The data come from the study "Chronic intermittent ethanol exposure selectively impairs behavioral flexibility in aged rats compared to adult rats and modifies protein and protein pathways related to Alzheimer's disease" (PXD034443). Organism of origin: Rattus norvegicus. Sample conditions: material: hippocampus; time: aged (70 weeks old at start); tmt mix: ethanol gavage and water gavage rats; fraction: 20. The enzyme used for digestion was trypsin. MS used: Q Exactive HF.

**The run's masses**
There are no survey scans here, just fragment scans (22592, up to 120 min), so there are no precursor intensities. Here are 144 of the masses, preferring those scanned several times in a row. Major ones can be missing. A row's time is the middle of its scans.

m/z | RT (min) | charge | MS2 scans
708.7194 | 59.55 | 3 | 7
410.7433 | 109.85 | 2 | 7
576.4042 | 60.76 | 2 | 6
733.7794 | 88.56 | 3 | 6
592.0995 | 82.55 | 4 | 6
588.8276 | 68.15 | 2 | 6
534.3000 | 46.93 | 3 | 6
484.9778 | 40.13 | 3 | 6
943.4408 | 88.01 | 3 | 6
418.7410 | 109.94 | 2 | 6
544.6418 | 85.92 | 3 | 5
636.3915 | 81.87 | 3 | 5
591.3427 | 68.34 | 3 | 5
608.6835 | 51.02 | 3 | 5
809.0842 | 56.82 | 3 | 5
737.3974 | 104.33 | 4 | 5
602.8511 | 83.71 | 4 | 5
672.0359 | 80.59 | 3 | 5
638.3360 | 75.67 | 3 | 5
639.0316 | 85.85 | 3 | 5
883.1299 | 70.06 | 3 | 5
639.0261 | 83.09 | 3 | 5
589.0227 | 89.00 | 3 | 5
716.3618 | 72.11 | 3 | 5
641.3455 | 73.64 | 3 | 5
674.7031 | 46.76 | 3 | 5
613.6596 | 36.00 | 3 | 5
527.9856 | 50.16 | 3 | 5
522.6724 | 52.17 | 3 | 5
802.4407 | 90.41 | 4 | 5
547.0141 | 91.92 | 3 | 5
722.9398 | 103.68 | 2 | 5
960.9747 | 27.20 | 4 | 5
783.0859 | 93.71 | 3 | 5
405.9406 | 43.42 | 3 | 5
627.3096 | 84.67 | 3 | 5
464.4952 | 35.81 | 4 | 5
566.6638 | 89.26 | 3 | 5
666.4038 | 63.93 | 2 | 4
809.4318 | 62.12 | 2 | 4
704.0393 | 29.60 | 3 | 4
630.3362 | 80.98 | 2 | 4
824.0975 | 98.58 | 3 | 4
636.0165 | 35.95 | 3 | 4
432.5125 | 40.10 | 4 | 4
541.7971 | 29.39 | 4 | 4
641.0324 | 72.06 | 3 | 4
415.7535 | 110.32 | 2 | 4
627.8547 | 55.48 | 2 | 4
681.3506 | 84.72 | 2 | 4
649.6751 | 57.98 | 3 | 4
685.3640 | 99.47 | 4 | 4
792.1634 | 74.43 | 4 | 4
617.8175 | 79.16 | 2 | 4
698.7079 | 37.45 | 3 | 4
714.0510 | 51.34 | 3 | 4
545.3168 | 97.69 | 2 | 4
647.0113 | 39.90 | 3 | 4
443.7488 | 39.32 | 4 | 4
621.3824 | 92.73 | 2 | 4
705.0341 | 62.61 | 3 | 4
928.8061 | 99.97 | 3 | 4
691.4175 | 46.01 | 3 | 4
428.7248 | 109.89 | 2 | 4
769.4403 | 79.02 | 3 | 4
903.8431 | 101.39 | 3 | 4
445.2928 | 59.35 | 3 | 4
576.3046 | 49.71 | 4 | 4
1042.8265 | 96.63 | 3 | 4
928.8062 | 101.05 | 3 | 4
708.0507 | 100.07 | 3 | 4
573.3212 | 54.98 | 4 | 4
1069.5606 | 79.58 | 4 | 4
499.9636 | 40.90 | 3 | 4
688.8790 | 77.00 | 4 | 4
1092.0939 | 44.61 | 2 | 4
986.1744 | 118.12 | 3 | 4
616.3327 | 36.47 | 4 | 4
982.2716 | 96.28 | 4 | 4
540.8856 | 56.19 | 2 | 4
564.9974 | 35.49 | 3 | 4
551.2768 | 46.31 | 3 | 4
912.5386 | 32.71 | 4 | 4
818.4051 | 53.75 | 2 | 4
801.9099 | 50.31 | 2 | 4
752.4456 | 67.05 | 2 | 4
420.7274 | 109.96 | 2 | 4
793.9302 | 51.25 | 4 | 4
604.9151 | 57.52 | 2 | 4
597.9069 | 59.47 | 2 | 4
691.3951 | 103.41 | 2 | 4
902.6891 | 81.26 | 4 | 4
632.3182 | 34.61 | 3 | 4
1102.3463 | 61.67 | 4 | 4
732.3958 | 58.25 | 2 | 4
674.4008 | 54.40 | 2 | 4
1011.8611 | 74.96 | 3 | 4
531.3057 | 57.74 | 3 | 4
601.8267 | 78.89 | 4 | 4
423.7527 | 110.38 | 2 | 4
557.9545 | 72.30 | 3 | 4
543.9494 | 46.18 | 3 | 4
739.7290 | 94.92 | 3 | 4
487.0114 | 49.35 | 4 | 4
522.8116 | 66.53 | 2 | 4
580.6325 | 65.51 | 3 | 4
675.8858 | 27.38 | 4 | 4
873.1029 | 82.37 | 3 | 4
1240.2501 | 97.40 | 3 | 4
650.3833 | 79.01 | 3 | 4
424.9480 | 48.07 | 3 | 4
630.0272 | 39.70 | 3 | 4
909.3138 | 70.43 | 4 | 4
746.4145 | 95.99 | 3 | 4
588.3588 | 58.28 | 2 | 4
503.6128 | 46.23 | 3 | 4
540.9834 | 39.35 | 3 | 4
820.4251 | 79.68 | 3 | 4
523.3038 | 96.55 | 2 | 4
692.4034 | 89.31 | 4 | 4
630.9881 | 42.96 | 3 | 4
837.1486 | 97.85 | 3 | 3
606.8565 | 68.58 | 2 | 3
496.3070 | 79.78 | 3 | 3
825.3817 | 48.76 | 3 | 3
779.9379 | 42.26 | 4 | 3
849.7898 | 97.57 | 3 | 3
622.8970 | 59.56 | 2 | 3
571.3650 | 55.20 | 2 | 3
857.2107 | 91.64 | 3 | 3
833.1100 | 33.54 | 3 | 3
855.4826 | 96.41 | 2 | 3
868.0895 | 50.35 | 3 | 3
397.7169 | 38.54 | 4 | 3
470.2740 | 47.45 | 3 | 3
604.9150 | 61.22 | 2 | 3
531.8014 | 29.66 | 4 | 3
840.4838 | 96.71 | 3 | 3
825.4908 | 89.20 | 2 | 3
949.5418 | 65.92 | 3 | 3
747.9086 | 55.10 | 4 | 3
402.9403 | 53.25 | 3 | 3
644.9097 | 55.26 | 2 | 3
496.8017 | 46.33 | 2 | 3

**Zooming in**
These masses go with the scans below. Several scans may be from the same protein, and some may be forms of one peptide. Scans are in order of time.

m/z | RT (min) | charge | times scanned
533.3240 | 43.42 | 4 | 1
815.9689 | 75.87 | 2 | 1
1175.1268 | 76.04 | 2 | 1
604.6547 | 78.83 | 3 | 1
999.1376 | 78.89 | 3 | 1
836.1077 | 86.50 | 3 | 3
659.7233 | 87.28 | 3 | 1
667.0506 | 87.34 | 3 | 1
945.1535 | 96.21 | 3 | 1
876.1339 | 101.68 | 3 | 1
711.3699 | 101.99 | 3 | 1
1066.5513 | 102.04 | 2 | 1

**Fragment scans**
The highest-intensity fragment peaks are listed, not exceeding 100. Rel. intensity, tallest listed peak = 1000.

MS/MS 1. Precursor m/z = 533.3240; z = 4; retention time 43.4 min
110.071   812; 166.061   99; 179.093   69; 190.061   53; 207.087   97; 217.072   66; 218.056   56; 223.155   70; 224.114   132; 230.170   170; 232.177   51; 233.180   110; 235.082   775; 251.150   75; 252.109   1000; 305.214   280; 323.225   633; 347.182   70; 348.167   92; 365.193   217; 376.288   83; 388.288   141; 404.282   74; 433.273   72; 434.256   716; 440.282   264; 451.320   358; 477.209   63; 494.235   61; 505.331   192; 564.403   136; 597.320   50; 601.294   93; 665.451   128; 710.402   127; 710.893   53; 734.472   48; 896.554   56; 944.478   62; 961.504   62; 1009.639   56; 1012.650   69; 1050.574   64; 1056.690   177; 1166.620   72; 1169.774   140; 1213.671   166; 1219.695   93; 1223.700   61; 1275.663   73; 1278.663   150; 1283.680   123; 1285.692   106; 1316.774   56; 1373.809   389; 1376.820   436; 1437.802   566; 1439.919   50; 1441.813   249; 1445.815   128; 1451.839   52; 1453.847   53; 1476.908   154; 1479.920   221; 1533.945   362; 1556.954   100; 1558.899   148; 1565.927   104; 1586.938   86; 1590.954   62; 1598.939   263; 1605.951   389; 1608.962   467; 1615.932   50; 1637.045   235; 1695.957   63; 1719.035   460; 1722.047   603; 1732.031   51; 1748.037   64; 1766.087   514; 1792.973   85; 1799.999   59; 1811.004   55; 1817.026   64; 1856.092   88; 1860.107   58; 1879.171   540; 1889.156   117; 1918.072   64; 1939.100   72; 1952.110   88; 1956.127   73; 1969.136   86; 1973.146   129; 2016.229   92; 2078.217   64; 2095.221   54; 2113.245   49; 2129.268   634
Fragment ions: none
Candidate sequences: no reliable match

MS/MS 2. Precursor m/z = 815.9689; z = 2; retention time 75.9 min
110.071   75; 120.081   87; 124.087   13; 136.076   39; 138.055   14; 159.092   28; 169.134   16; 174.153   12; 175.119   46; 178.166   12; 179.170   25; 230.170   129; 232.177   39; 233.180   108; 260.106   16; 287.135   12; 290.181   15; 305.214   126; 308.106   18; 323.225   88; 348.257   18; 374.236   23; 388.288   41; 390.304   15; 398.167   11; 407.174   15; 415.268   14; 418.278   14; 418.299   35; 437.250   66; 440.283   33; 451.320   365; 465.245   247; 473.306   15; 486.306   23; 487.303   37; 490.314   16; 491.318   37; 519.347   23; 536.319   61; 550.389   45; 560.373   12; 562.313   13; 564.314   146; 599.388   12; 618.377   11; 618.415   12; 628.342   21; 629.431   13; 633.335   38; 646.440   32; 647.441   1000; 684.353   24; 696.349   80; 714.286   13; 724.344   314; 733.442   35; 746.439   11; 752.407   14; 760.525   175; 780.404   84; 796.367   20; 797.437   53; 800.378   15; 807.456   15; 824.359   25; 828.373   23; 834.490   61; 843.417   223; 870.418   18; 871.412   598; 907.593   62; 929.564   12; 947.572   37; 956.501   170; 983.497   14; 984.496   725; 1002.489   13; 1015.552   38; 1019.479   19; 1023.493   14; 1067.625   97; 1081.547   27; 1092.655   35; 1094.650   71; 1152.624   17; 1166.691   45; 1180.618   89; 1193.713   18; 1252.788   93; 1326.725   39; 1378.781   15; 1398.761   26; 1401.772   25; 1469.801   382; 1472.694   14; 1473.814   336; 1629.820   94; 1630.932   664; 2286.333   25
Fragment ions: 120.08 (imm(F)), 260.11 (int(VC(+57.02))), 305.21 (cleaved tag), 308.11 (int(C(+57.02)F)), 407.17 (int(VC(+57.02)F)), 437.25 (a1), 451.32 (y1), 465.25 (b1), 536.32 (a2), 550.39 (y2), 564.31 (b2), 629.43 (y3-H2O), 647.44 (y3), 696.35 (a3), 724.34 (b3), 760.53 (y4), 807.46 (precursor-NH3(2+)), 843.42 (a4), 871.41 (b4), 907.59 (y5), 956.50 (a5), 984.50 (b5), 1067.63 (y6), 1081.55 (b6), 1152.62 (a7), 1166.69 (y7), 1180.62 (b7), 1630.93 (precursor)
Candidate sequences:
1) (+304.21)-C(+57.02)VC(+57.02)FLPVK(+304.21) | 99%
Source protein: Trimeric intracellular cation channel type A (Tmem38a, A6ZIQ8)

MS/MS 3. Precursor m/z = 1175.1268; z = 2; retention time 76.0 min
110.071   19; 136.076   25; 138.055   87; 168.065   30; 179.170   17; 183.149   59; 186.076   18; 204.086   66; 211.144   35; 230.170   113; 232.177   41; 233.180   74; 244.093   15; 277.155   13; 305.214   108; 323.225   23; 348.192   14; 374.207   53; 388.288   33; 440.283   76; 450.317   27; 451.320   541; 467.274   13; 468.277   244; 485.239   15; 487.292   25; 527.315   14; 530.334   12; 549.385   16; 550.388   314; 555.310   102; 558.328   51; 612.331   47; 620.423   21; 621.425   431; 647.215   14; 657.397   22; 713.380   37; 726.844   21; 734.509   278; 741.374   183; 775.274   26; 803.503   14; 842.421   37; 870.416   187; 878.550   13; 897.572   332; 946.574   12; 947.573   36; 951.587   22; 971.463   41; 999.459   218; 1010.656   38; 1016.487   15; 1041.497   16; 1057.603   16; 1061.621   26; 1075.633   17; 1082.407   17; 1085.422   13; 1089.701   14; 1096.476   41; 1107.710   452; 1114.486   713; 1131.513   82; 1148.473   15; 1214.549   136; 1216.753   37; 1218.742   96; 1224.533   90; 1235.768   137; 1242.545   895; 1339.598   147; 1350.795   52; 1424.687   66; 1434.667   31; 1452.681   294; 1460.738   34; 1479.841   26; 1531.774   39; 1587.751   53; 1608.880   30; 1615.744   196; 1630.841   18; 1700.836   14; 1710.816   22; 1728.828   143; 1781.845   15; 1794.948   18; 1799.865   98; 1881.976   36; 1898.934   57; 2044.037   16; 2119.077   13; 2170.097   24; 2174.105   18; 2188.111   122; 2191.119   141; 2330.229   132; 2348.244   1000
Fragment ions: 136.08 (imm(Y)), 183.15 (int(PI-CO)), 211.14 (int(PI)), 244.09 (int(DQ)), 277.16 (int(IY)), 305.21 (cleaved tag), 348.19 (int(YLA)), 374.21 (int(PIY)), 440.28 (a1), 451.32 (y1), 468.28 (b1), 487.29 (int(PIYL)), 527.32 (a2), 550.39 (y2), 555.31 (b2), 558.33 (int(PIYLA)), 612.33 (b3), 621.43 (y3), 657.40 (int(PIYLAV)), 713.38 (a4), 734.51 (y4), 741.37 (b4), 842.42 (a5), 870.42 (b5), 897.57 (y5), 971.46 (a6), 999.46 (b6), 1010.66 (y6), 1096.48 (b7-H2O), 1107.71 (y7), 1114.49 (b7), 1214.55 (a8), 1218.74 (y8-NH3), 1224.53 (b8-H2O), 1235.77 (y8), 1242.55 (b8), 1339.60 (b9), 1350.80 (y9), 1424.69 (a10), 1434.67 (b10-H2O), 1452.68 (b10), 1479.84 (y10), 1587.75 (a11), 1608.88 (y11), 1615.74 (b11), 1700.84 (a12), 1710.82 (b12-H2O), 1728.83 (b12), 1781.85 (b13-H2O), 1794.95 (y13), 1799.87 (b13), 1881.98 (y14), 1898.93 (b14)
Candidate sequences:
1) (+304.21)-YSGEEEDQPIYLAVK(+304.21) | 99%
Source protein: Neudesin (Nenf, Q6IUR5)

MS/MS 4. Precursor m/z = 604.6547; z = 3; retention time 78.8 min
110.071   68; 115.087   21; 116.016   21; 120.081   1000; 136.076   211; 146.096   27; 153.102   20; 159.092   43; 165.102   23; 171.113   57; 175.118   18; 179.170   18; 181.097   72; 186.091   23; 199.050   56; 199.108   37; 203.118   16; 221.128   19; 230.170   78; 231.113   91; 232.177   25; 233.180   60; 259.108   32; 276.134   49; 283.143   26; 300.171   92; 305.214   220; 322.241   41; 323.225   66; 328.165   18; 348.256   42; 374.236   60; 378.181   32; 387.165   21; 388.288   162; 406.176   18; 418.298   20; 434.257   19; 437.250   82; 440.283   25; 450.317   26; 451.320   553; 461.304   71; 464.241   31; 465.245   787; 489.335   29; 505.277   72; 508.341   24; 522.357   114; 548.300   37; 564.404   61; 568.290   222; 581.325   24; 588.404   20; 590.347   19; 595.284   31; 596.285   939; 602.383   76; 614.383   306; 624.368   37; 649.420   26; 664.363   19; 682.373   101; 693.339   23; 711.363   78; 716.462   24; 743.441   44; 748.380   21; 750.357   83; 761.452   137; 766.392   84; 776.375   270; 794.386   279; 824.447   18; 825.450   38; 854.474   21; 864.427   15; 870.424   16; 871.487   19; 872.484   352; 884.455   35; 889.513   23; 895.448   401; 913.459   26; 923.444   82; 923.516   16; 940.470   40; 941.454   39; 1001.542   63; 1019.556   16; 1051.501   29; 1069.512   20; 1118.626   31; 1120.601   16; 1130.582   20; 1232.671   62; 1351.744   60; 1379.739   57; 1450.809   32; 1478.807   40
Fragment ions: none
Candidate sequences: not identified

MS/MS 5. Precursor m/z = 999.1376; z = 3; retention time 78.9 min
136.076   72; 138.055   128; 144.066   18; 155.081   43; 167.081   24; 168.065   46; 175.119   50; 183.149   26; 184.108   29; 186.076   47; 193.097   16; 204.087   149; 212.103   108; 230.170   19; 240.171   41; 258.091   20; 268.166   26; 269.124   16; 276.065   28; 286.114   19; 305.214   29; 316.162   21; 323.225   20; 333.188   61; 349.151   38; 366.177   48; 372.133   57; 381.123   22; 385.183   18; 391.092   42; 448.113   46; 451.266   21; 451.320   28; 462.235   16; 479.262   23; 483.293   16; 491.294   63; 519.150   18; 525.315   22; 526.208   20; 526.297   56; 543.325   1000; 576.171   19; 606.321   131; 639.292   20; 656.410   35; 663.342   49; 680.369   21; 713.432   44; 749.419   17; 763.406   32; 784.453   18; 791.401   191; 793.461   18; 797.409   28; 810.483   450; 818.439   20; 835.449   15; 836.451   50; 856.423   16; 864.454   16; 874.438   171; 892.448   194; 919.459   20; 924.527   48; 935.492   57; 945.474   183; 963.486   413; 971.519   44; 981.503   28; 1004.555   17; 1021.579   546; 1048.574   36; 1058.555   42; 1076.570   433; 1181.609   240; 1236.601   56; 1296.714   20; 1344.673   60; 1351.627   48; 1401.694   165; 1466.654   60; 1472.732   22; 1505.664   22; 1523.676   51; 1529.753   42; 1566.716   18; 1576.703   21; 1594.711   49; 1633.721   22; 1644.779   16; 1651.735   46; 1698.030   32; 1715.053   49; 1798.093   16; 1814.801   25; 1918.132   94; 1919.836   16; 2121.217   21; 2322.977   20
Fragment ions: 136.08 (imm(Y)), 155.08 (int(PG)), 175.12 (y1), 184.11 (int(PN-CO)), 212.10 (int(PN)), 258.09 (int(C(+57.02)P)), 268.17 (int(PGI)), 269.12 (int(NPG)), 276.07 (int(C(+57.02)D)), 305.21 (cleaved tag), 316.16 (y3-NH3), 333.19 (y3), 349.15 (int(GAGY)), 366.18 (int(PNPG)), 372.13 (int(C(+57.02)PN)), 381.12 (int(GYC(+57.02))), 391.09 (int(C(+57.02)DD)), 448.11 (int(C(+57.02)DDG)), 479.26 (int(PNPGI)), 491.29 (b1), 525.32 (y5-H2O), 526.30 (y5-NH3), 543.33 (y5), 606.32 (b2), 656.41 (y6), 663.34 (b3), 713.43 (y7), 763.41 (a4), 791.40 (b4), 793.46 (y8-NH3), 810.48 (y8), 864.45 (a5), 874.44 (b5-H2O), 892.45 (b5), 924.53 (y9), 935.49 (a6), 945.47 (b6-H2O), 963.49 (b6), 1004.56 (y10-NH3), 1021.58 (y10), 1048.57 (a7), 1058.56 (b7-H2O), 1076.57 (b7), 1181.61 (y11), 1236.60 (b8), 1344.67 (y12), 1351.63 (b9), 1401.69 (y13), 1466.65 (b10), 1472.73 (y14), 1505.66 (b11-H2O), 1523.68 (b11), 1529.75 (y15), 1566.72 (a12), 1576.70 (b12-H2O), 1594.71 (b12), 1633.72 (b13-H2O), 1644.78 (y16), 1651.74 (b13), 1814.80 (b14), 1919.84 (y18), 2322.98 (b19-NH3)
Candidate sequences:
1) (+304.21)-WDGQTAIC(+57.02)DDGAGYC(+57.02)PNPGIPIGTR | 99%
Source protein: Complement C2 (Q7TP05)

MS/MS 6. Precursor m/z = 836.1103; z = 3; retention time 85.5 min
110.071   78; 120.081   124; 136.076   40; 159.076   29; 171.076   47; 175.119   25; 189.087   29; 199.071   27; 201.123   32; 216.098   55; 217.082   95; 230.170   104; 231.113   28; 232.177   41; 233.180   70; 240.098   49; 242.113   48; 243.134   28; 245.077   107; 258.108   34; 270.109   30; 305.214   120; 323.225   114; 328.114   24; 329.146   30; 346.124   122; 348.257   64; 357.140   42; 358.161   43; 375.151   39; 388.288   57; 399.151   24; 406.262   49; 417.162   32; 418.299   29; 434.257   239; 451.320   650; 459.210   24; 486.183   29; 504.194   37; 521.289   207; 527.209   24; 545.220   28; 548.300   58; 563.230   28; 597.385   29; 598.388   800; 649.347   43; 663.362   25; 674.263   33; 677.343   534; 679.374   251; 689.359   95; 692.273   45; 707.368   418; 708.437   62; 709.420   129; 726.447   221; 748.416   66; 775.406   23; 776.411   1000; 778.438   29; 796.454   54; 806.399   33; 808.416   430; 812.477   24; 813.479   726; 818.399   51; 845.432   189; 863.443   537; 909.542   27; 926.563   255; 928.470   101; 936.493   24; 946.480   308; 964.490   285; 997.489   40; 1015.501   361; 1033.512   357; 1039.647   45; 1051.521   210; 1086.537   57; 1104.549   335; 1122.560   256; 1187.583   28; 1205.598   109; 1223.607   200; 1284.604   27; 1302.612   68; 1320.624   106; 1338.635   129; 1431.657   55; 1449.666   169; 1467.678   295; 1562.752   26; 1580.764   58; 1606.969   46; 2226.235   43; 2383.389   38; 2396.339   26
Fragment ions: 120.08 (imm(F)), 159.08 (int(SA)), 171.08 (int(ST-H2O)), 189.09 (int(ST)), 199.07 (int(TD-H2O)), 201.12 (int(LS)), 216.10 (int(SQ)), 217.08 (int(TD)), 243.13 (int(EL)), 245.08 (int(DE)), 305.21 (cleaved tag), 328.11 (int(TDE-H2O)), 346.12 (int(TDE)), 358.16 (int(DEL)), 375.15 (int(SATD)), 406.26 (a1), 417.16 (int(ATDE)), 434.26 (b1), 451.32 (y1), 459.21 (int(TDEL)), 548.30 (b2), 598.39 (y2), 649.35 (a3), 677.34 (b3), 708.44 (y3-H2O), 709.42 (y3-NH3), 726.45 (y3), 748.42 (a4), 776.41 (b4), 796.45 (y4-NH3), 813.48 (y4), 845.43 (b5-H2O), 863.44 (b5), 909.54 (y5-NH3), 926.56 (y5), 936.49 (a6), 946.48 (b6-H2O), 964.49 (b6), 1033.51 (b7-H2O), 1039.65 (y6), 1051.52 (b7), 1104.55 (b8-H2O), 1122.56 (b8), 1205.60 (b9-H2O), 1223.61 (b9), 1320.62 (b10-H2O), 1338.64 (b10), 1449.67 (b11-H2O), 1467.68 (b11), 1562.75 (b12-H2O), 1580.76 (b12)
Candidate sequences:
1) (+304.21)-ENEVSTSATDELLSQFK(+304.21) | 99%
Source protein: Chromodomain helicase DNA binding protein 2 (Chd2, A0A0G2KA92)

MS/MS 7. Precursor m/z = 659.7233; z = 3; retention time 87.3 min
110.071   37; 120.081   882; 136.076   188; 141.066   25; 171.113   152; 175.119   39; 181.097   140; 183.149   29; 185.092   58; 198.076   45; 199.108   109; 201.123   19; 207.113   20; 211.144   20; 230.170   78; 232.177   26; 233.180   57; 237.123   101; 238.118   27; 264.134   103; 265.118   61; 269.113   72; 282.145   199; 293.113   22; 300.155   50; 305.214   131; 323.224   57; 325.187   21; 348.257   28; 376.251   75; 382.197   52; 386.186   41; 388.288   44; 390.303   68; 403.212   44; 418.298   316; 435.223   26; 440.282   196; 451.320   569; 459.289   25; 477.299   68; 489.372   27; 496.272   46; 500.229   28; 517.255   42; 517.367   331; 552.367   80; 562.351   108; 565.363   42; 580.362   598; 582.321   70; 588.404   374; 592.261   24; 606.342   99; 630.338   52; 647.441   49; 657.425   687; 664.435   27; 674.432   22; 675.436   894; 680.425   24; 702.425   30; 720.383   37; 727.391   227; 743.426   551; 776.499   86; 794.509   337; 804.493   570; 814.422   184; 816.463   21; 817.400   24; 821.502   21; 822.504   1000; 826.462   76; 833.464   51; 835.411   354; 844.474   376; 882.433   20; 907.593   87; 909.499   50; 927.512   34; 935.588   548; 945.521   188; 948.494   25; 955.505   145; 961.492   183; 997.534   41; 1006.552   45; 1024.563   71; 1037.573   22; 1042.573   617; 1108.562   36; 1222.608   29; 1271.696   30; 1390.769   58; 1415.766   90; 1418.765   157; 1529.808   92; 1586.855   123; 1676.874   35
Fragment ions: 120.08 (imm(F)), 136.08 (imm(Y)), 171.11 (int(VA)), 181.10 (int(PT-H2O)), 183.15 (int(IP-CO)), 199.11 (int(PT)), 211.14 (int(IP)), 237.12 (int(TY-CO)), 265.12 (int(TY)), 282.15 (int(PTT-H2O)), 293.11 (int(YE)), 300.16 (int(PTT)), 305.21 (cleaved tag), 390.30 (a1), 418.30 (b1), 451.32 (y1), 489.37 (a2), 517.37 (b2), 562.35 (y2-H2O), 580.36 (y2), 588.40 (b3), 592.26 (int(PTTYE)), 647.44 (a4), 657.43 (b4-H2O), 675.44 (b4), 743.43 (y3), 794.51 (a5), 804.49 (b5-H2O), 822.50 (b5), 826.46 (y4-H2O), 844.47 (y4), 907.59 (a6), 927.51 (y5-H2O), 935.59 (b6), 945.52 (y5), 1024.56 (y6-H2O), 1042.57 (y6)
Candidate sequences:
1) (+304.21)-LVASFIPTTYEK(+304.21) | 99%
Source protein: Sphingomyelin phosphodiesterase 3 (Smpd3, O35049)

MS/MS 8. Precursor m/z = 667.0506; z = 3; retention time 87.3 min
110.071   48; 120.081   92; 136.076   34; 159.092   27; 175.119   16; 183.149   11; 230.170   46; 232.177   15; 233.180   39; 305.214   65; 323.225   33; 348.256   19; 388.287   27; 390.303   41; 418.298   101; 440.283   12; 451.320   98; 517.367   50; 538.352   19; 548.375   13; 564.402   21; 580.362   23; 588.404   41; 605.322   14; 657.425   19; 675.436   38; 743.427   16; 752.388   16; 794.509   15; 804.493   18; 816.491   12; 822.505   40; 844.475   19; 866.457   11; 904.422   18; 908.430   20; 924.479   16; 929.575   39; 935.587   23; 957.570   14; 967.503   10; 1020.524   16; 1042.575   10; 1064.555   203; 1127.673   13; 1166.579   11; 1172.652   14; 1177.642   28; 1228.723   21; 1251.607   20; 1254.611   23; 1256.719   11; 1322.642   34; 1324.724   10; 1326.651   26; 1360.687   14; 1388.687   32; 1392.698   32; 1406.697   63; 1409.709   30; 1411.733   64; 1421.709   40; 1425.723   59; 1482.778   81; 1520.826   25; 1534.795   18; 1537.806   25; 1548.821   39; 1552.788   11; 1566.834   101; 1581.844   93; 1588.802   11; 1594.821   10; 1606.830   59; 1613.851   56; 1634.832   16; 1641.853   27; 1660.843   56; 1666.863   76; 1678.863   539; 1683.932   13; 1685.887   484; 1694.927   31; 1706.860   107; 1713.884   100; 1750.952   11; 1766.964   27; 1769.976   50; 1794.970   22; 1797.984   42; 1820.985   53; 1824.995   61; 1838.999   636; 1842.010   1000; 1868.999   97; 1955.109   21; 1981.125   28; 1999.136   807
Fragment ions: none
Candidate sequences: not identified

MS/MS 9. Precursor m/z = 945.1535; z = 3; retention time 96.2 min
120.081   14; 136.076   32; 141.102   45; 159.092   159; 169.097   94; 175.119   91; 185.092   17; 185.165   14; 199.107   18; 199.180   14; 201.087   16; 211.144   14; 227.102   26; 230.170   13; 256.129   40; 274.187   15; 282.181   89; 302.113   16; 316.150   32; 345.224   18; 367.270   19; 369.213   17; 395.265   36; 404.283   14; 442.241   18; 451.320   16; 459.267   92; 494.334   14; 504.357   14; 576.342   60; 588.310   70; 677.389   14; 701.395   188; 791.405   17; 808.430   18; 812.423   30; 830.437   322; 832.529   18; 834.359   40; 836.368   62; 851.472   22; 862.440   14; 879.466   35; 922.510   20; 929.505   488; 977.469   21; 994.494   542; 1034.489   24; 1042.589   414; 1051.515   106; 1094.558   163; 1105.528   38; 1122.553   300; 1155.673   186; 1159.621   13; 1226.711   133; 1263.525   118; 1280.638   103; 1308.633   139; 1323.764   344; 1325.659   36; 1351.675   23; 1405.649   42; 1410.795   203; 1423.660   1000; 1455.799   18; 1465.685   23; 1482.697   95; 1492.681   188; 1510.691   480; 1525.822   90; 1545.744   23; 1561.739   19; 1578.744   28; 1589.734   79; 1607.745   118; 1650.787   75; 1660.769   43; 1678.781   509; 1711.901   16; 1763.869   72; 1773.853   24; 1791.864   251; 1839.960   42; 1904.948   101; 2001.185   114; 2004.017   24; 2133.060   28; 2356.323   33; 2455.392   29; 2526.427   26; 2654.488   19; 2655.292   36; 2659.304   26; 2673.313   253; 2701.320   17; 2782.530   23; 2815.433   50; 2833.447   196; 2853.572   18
Fragment ions: 141.10 (int(PA-CO)), 159.09 (imm(W)), 169.10 (int(PA)), 175.12 (y1), 185.09 (int(SP)), 256.13 (int(SPA)), 274.19 (y2), 282.18 (int(PAL)), 302.11 (int(WD)), 345.22 (y3), 369.21 (int(SPAL)), 395.27 (int(PALL)), 442.24 (y4-NH3), 459.27 (y4), 494.33 (int(PALLV)), 576.34 (b2), 588.31 (y5), 677.39 (b3), 701.40 (y6), 791.41 (b4-NH3), 808.43 (b4), 812.42 (y7-H2O), 830.44 (y7), 851.47 (a5), 862.44 (b5-NH3), 879.47 (b5), 929.51 (y8), 977.47 (b6-NH3), 994.49 (b6), 1034.49 (b7-NH3), 1042.59 (y9), 1051.52 (b7), 1094.56 (a8), 1105.53 (b8-NH3), 1122.55 (b8), 1155.67 (y10), 1226.71 (y11), 1280.64 (b21(2+)), 1308.63 (b9), 1323.76 (y12), 1405.65 (b10-H2O), 1410.80 (y13), 1423.66 (b10), 1482.70 (a11), 1492.68 (b11-H2O), 1510.69 (b11), 1525.82 (y14), 1589.73 (b12-H2O), 1607.75 (b12), 1650.79 (a13), 1660.77 (b13-H2O), 1678.78 (b13), 1711.90 (y15), 1763.87 (a14), 1773.85 (b14-H2O), 1791.86 (b14), 1839.96 (y17), 1904.95 (b15), 2004.02 (b16), 2133.06 (b17), 2833.45 (precursor)
Candidate sequences:
1) (+304.21)-RDTMADGAWDSPALLVELENAVR | 99%
Source protein: Neuronal pentraxin receptor (Nptxr, O35764)

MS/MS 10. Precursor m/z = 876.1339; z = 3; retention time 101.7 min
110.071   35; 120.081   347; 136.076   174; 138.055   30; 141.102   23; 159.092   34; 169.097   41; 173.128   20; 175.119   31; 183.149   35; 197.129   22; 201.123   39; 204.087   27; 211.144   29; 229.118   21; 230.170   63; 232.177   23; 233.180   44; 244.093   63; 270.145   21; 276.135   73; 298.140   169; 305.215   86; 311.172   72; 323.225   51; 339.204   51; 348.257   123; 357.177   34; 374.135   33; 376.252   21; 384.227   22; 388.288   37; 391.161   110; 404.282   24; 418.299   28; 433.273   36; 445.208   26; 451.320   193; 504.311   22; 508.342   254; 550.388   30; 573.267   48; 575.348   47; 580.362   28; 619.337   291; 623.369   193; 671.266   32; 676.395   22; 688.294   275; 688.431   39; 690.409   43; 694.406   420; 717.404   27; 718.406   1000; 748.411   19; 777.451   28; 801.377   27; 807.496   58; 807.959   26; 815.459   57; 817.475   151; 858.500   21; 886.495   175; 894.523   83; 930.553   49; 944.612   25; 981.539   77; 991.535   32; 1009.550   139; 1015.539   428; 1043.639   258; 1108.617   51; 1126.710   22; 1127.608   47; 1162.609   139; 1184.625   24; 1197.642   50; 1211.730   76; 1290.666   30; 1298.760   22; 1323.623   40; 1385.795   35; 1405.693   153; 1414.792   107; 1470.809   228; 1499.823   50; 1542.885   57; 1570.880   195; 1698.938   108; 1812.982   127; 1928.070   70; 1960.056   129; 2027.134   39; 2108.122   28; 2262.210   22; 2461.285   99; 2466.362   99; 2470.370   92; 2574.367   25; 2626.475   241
Fragment ions: 120.08 (imm(F)), 141.10 (int(PA-CO)), 169.10 (int(PA)), 173.13 (int(SI-CO)), 197.13 (int(VP)), 201.12 (int(SI)), 229.12 (int(DL)), 244.09 (int(QD)), 276.14 (int(FQ)), 298.14 (int(PAE)), 305.22 (cleaved tag), 357.18 (int(QDL)), 391.16 (int(FQD)), 433.27 (b1), 445.21 (int(PAEF)), 451.32 (y1), 504.31 (b2), 508.34 (y2), 573.27 (int(PAEFQ)), 619.34 (b3), 623.37 (y3), 676.40 (y4-H2O), 688.29 (int(PAEFQD)), 690.41 (a4), 694.41 (y4), 718.41 (b4), 807.50 (y5), 815.46 (b5), 858.50 (a6), 886.50 (b6), 894.52 (y6), 991.54 (y7-H2O), 1009.55 (y7), 1015.54 (b7), 1108.62 (y8), 1162.61 (b8), 1290.67 (b9), 1405.69 (b10)
Candidate sequences:
1) (+304.21)-QADVPAEFQDLVDSIADGK(+304.21) | 99%
Source protein: Vacuolar protein sorting-associated protein 54 (Vps54, Q9JMK8)

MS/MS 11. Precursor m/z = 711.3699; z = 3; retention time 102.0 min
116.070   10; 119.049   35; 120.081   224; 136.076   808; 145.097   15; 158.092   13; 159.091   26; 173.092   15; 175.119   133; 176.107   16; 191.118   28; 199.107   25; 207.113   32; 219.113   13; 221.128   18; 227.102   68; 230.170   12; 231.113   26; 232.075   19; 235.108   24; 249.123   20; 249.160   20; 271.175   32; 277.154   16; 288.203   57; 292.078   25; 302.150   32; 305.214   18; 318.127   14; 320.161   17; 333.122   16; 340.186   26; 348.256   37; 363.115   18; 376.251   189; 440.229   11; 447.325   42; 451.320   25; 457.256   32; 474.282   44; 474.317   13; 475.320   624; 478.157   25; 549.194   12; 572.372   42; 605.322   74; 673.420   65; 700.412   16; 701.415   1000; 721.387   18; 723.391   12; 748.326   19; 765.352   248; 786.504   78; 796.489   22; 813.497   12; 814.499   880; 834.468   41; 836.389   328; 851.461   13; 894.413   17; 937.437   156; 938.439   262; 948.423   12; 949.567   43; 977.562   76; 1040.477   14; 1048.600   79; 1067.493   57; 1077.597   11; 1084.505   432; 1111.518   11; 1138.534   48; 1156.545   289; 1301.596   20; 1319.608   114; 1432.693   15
Fragment ions: 120.08 (imm(F)), 136.08 (imm(Y)), 145.10 (int(TA-CO)), 158.09 (y1-NH3), 159.09 (imm(W)), 173.09 (int(TA)), 175.12 (y1), 191.12 (int(AF-CO)), 199.11 (int(PE-CO)), 207.11 (int(YA-CO)), 219.11 (int(AF)), 221.13 (int(FT-CO)), 227.10 (int(PE)), 231.11 (int(FT-H2O)), 232.08 (int(AC(+57.02))), 235.11 (int(YA)), 249.12 (int(FT)), 249.16 (int(LY-CO)), 271.18 (y2-NH3), 277.15 (int(LY)), 288.20 (y2), 292.08 (int(C(+57.02)M)), 302.15 (int(AFT-H2O)), 305.21 (cleaved tag), 318.13 (int(MW)), 320.16 (int(AFT)), 333.12 (int(TAC(+57.02))), 340.19 (int(PEL)), 348.26 (a1), 363.12 (int(AC(+57.02)M)), 376.25 (b1), 447.33 (a2), 457.26 (y3-NH3), 474.28 (y3), 475.32 (b2), 478.16 (int(C(+57.02)MW)), 549.19 (int(AC(+57.02)MW)), 572.37 (b3), 605.32 (y4), 673.42 (a4), 701.42 (b4), 748.33 (y5-NH3), 765.35 (y5), 786.50 (a5), 796.49 (b5-H2O), 814.50 (b5), 836.39 (y6), 937.44 (y7), 949.57 (a6), 977.56 (b6), 1048.60 (b7), 1084.51 (y8)
Candidate sequences:
1) (+304.21)-AVPELYAFTAC(+57.02)MWLR | 99%
Source protein: Neuronal pentraxin receptor (Nptxr, O35764)

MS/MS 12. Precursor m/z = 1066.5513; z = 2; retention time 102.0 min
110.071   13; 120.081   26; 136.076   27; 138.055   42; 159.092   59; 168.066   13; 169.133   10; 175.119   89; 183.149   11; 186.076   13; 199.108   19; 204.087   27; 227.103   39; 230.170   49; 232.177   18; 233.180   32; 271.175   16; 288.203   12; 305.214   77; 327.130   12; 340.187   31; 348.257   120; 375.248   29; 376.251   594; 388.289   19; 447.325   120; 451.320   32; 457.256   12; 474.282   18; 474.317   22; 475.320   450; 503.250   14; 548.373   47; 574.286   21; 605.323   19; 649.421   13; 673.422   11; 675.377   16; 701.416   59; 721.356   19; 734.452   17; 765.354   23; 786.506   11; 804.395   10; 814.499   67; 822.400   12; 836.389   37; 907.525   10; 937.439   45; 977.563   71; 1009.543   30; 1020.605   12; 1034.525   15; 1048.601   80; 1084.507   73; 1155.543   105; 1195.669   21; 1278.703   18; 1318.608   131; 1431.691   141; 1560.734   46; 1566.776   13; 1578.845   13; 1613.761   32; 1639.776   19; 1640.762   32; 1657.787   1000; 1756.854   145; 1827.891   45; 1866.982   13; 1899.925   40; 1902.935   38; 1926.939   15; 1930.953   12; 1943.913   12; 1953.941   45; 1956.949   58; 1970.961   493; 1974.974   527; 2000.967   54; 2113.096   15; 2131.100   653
The same neutral mass as scan 11, in a different charge state and at about the same time. Shared peaks include that scan's y1, y2, y3, y4, y5, y6, y7 and y8.
Fragment ions: 120.08 (imm(F)), 136.08 (imm(Y)), 159.09 (imm(W)), 175.12 (y1), 199.11 (int(PE-CO)), 227.10 (int(PE)), 271.18 (y2-NH3), 288.20 (y2), 305.21 (cleaved tag), 340.19 (int(PEL)), 348.26 (a1), 376.25 (b1), 447.33 (a2), 457.26 (y3-NH3), 474.28 (y3), 475.32 (b2), 503.25 (int(PELY)), 574.29 (int(PELYA)), 605.32 (y4), 673.42 (a4), 701.42 (b4), 721.36 (int(PELYAF)), 765.35 (y5), 786.51 (a5), 814.50 (b5), 836.39 (y6), 937.44 (y7), 977.56 (b6), 1020.61 (a7), 1048.60 (b7), 1084.51 (y8), 1155.54 (y9), 1195.67 (b8), 1278.70 (b9-H2O), 1318.61 (y10), 1431.69 (y11), 1560.73 (y12), 1639.78 (y13-H2O), 1640.76 (y13-NH3), 1657.79 (y13), 1756.85 (y14)
Candidate sequences:
1) (+304.21)-AVPELYAFTAC(+57.02)MWLR | 99%
Source protein: Neuronal pentraxin receptor (Nptxr, O35764)

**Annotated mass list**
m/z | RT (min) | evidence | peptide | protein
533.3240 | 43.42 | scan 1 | unassigned | -
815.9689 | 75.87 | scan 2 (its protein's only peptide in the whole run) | (+304.21)-C(+57.02)VC(+57.02)FLPVK(+304.21) | Tmem38a (rests on one peptide)
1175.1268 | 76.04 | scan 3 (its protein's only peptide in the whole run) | (+304.21)-YSGEEEDQPIYLAVK(+304.21) | Nenf (rests on one peptide)
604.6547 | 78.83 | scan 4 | unassigned | -
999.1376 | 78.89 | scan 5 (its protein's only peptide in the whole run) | (+304.21)-WDGQTAIC(+57.02)DDGAGYC(+57.02)PNPGIPIGTR | Complement C2 (Q7TP05) (rests on one peptide)
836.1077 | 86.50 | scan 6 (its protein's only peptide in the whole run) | (+304.21)-ENEVSTSATDELLSQFK(+304.21) | Chd2 (rests on one peptide)
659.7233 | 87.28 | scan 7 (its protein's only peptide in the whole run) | (+304.21)-LVASFIPTTYEK(+304.21) | Smpd3 (rests on one peptide)
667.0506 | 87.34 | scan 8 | unassigned | -
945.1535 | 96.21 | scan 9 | (+304.21)-RDTMADGAWDSPALLVELENAVR | Nptxr
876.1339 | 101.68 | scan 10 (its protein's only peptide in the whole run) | (+304.21)-QADVPAEFQDLVDSIADGK(+304.21) | Vps54 (rests on one peptide)
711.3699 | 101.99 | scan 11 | (+304.21)-AVPELYAFTAC(+57.02)MWLR | Nptxr
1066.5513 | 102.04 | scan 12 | (+304.21)-AVPELYAFTAC(+57.02)MWLR | Nptxr

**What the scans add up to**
- Scans 9, 11 and 12: 2 peptides of Neuronal pentraxin receptor (Nptxr, O35764). These scans cover residues 171-193 and 306-320 of its 494 residues.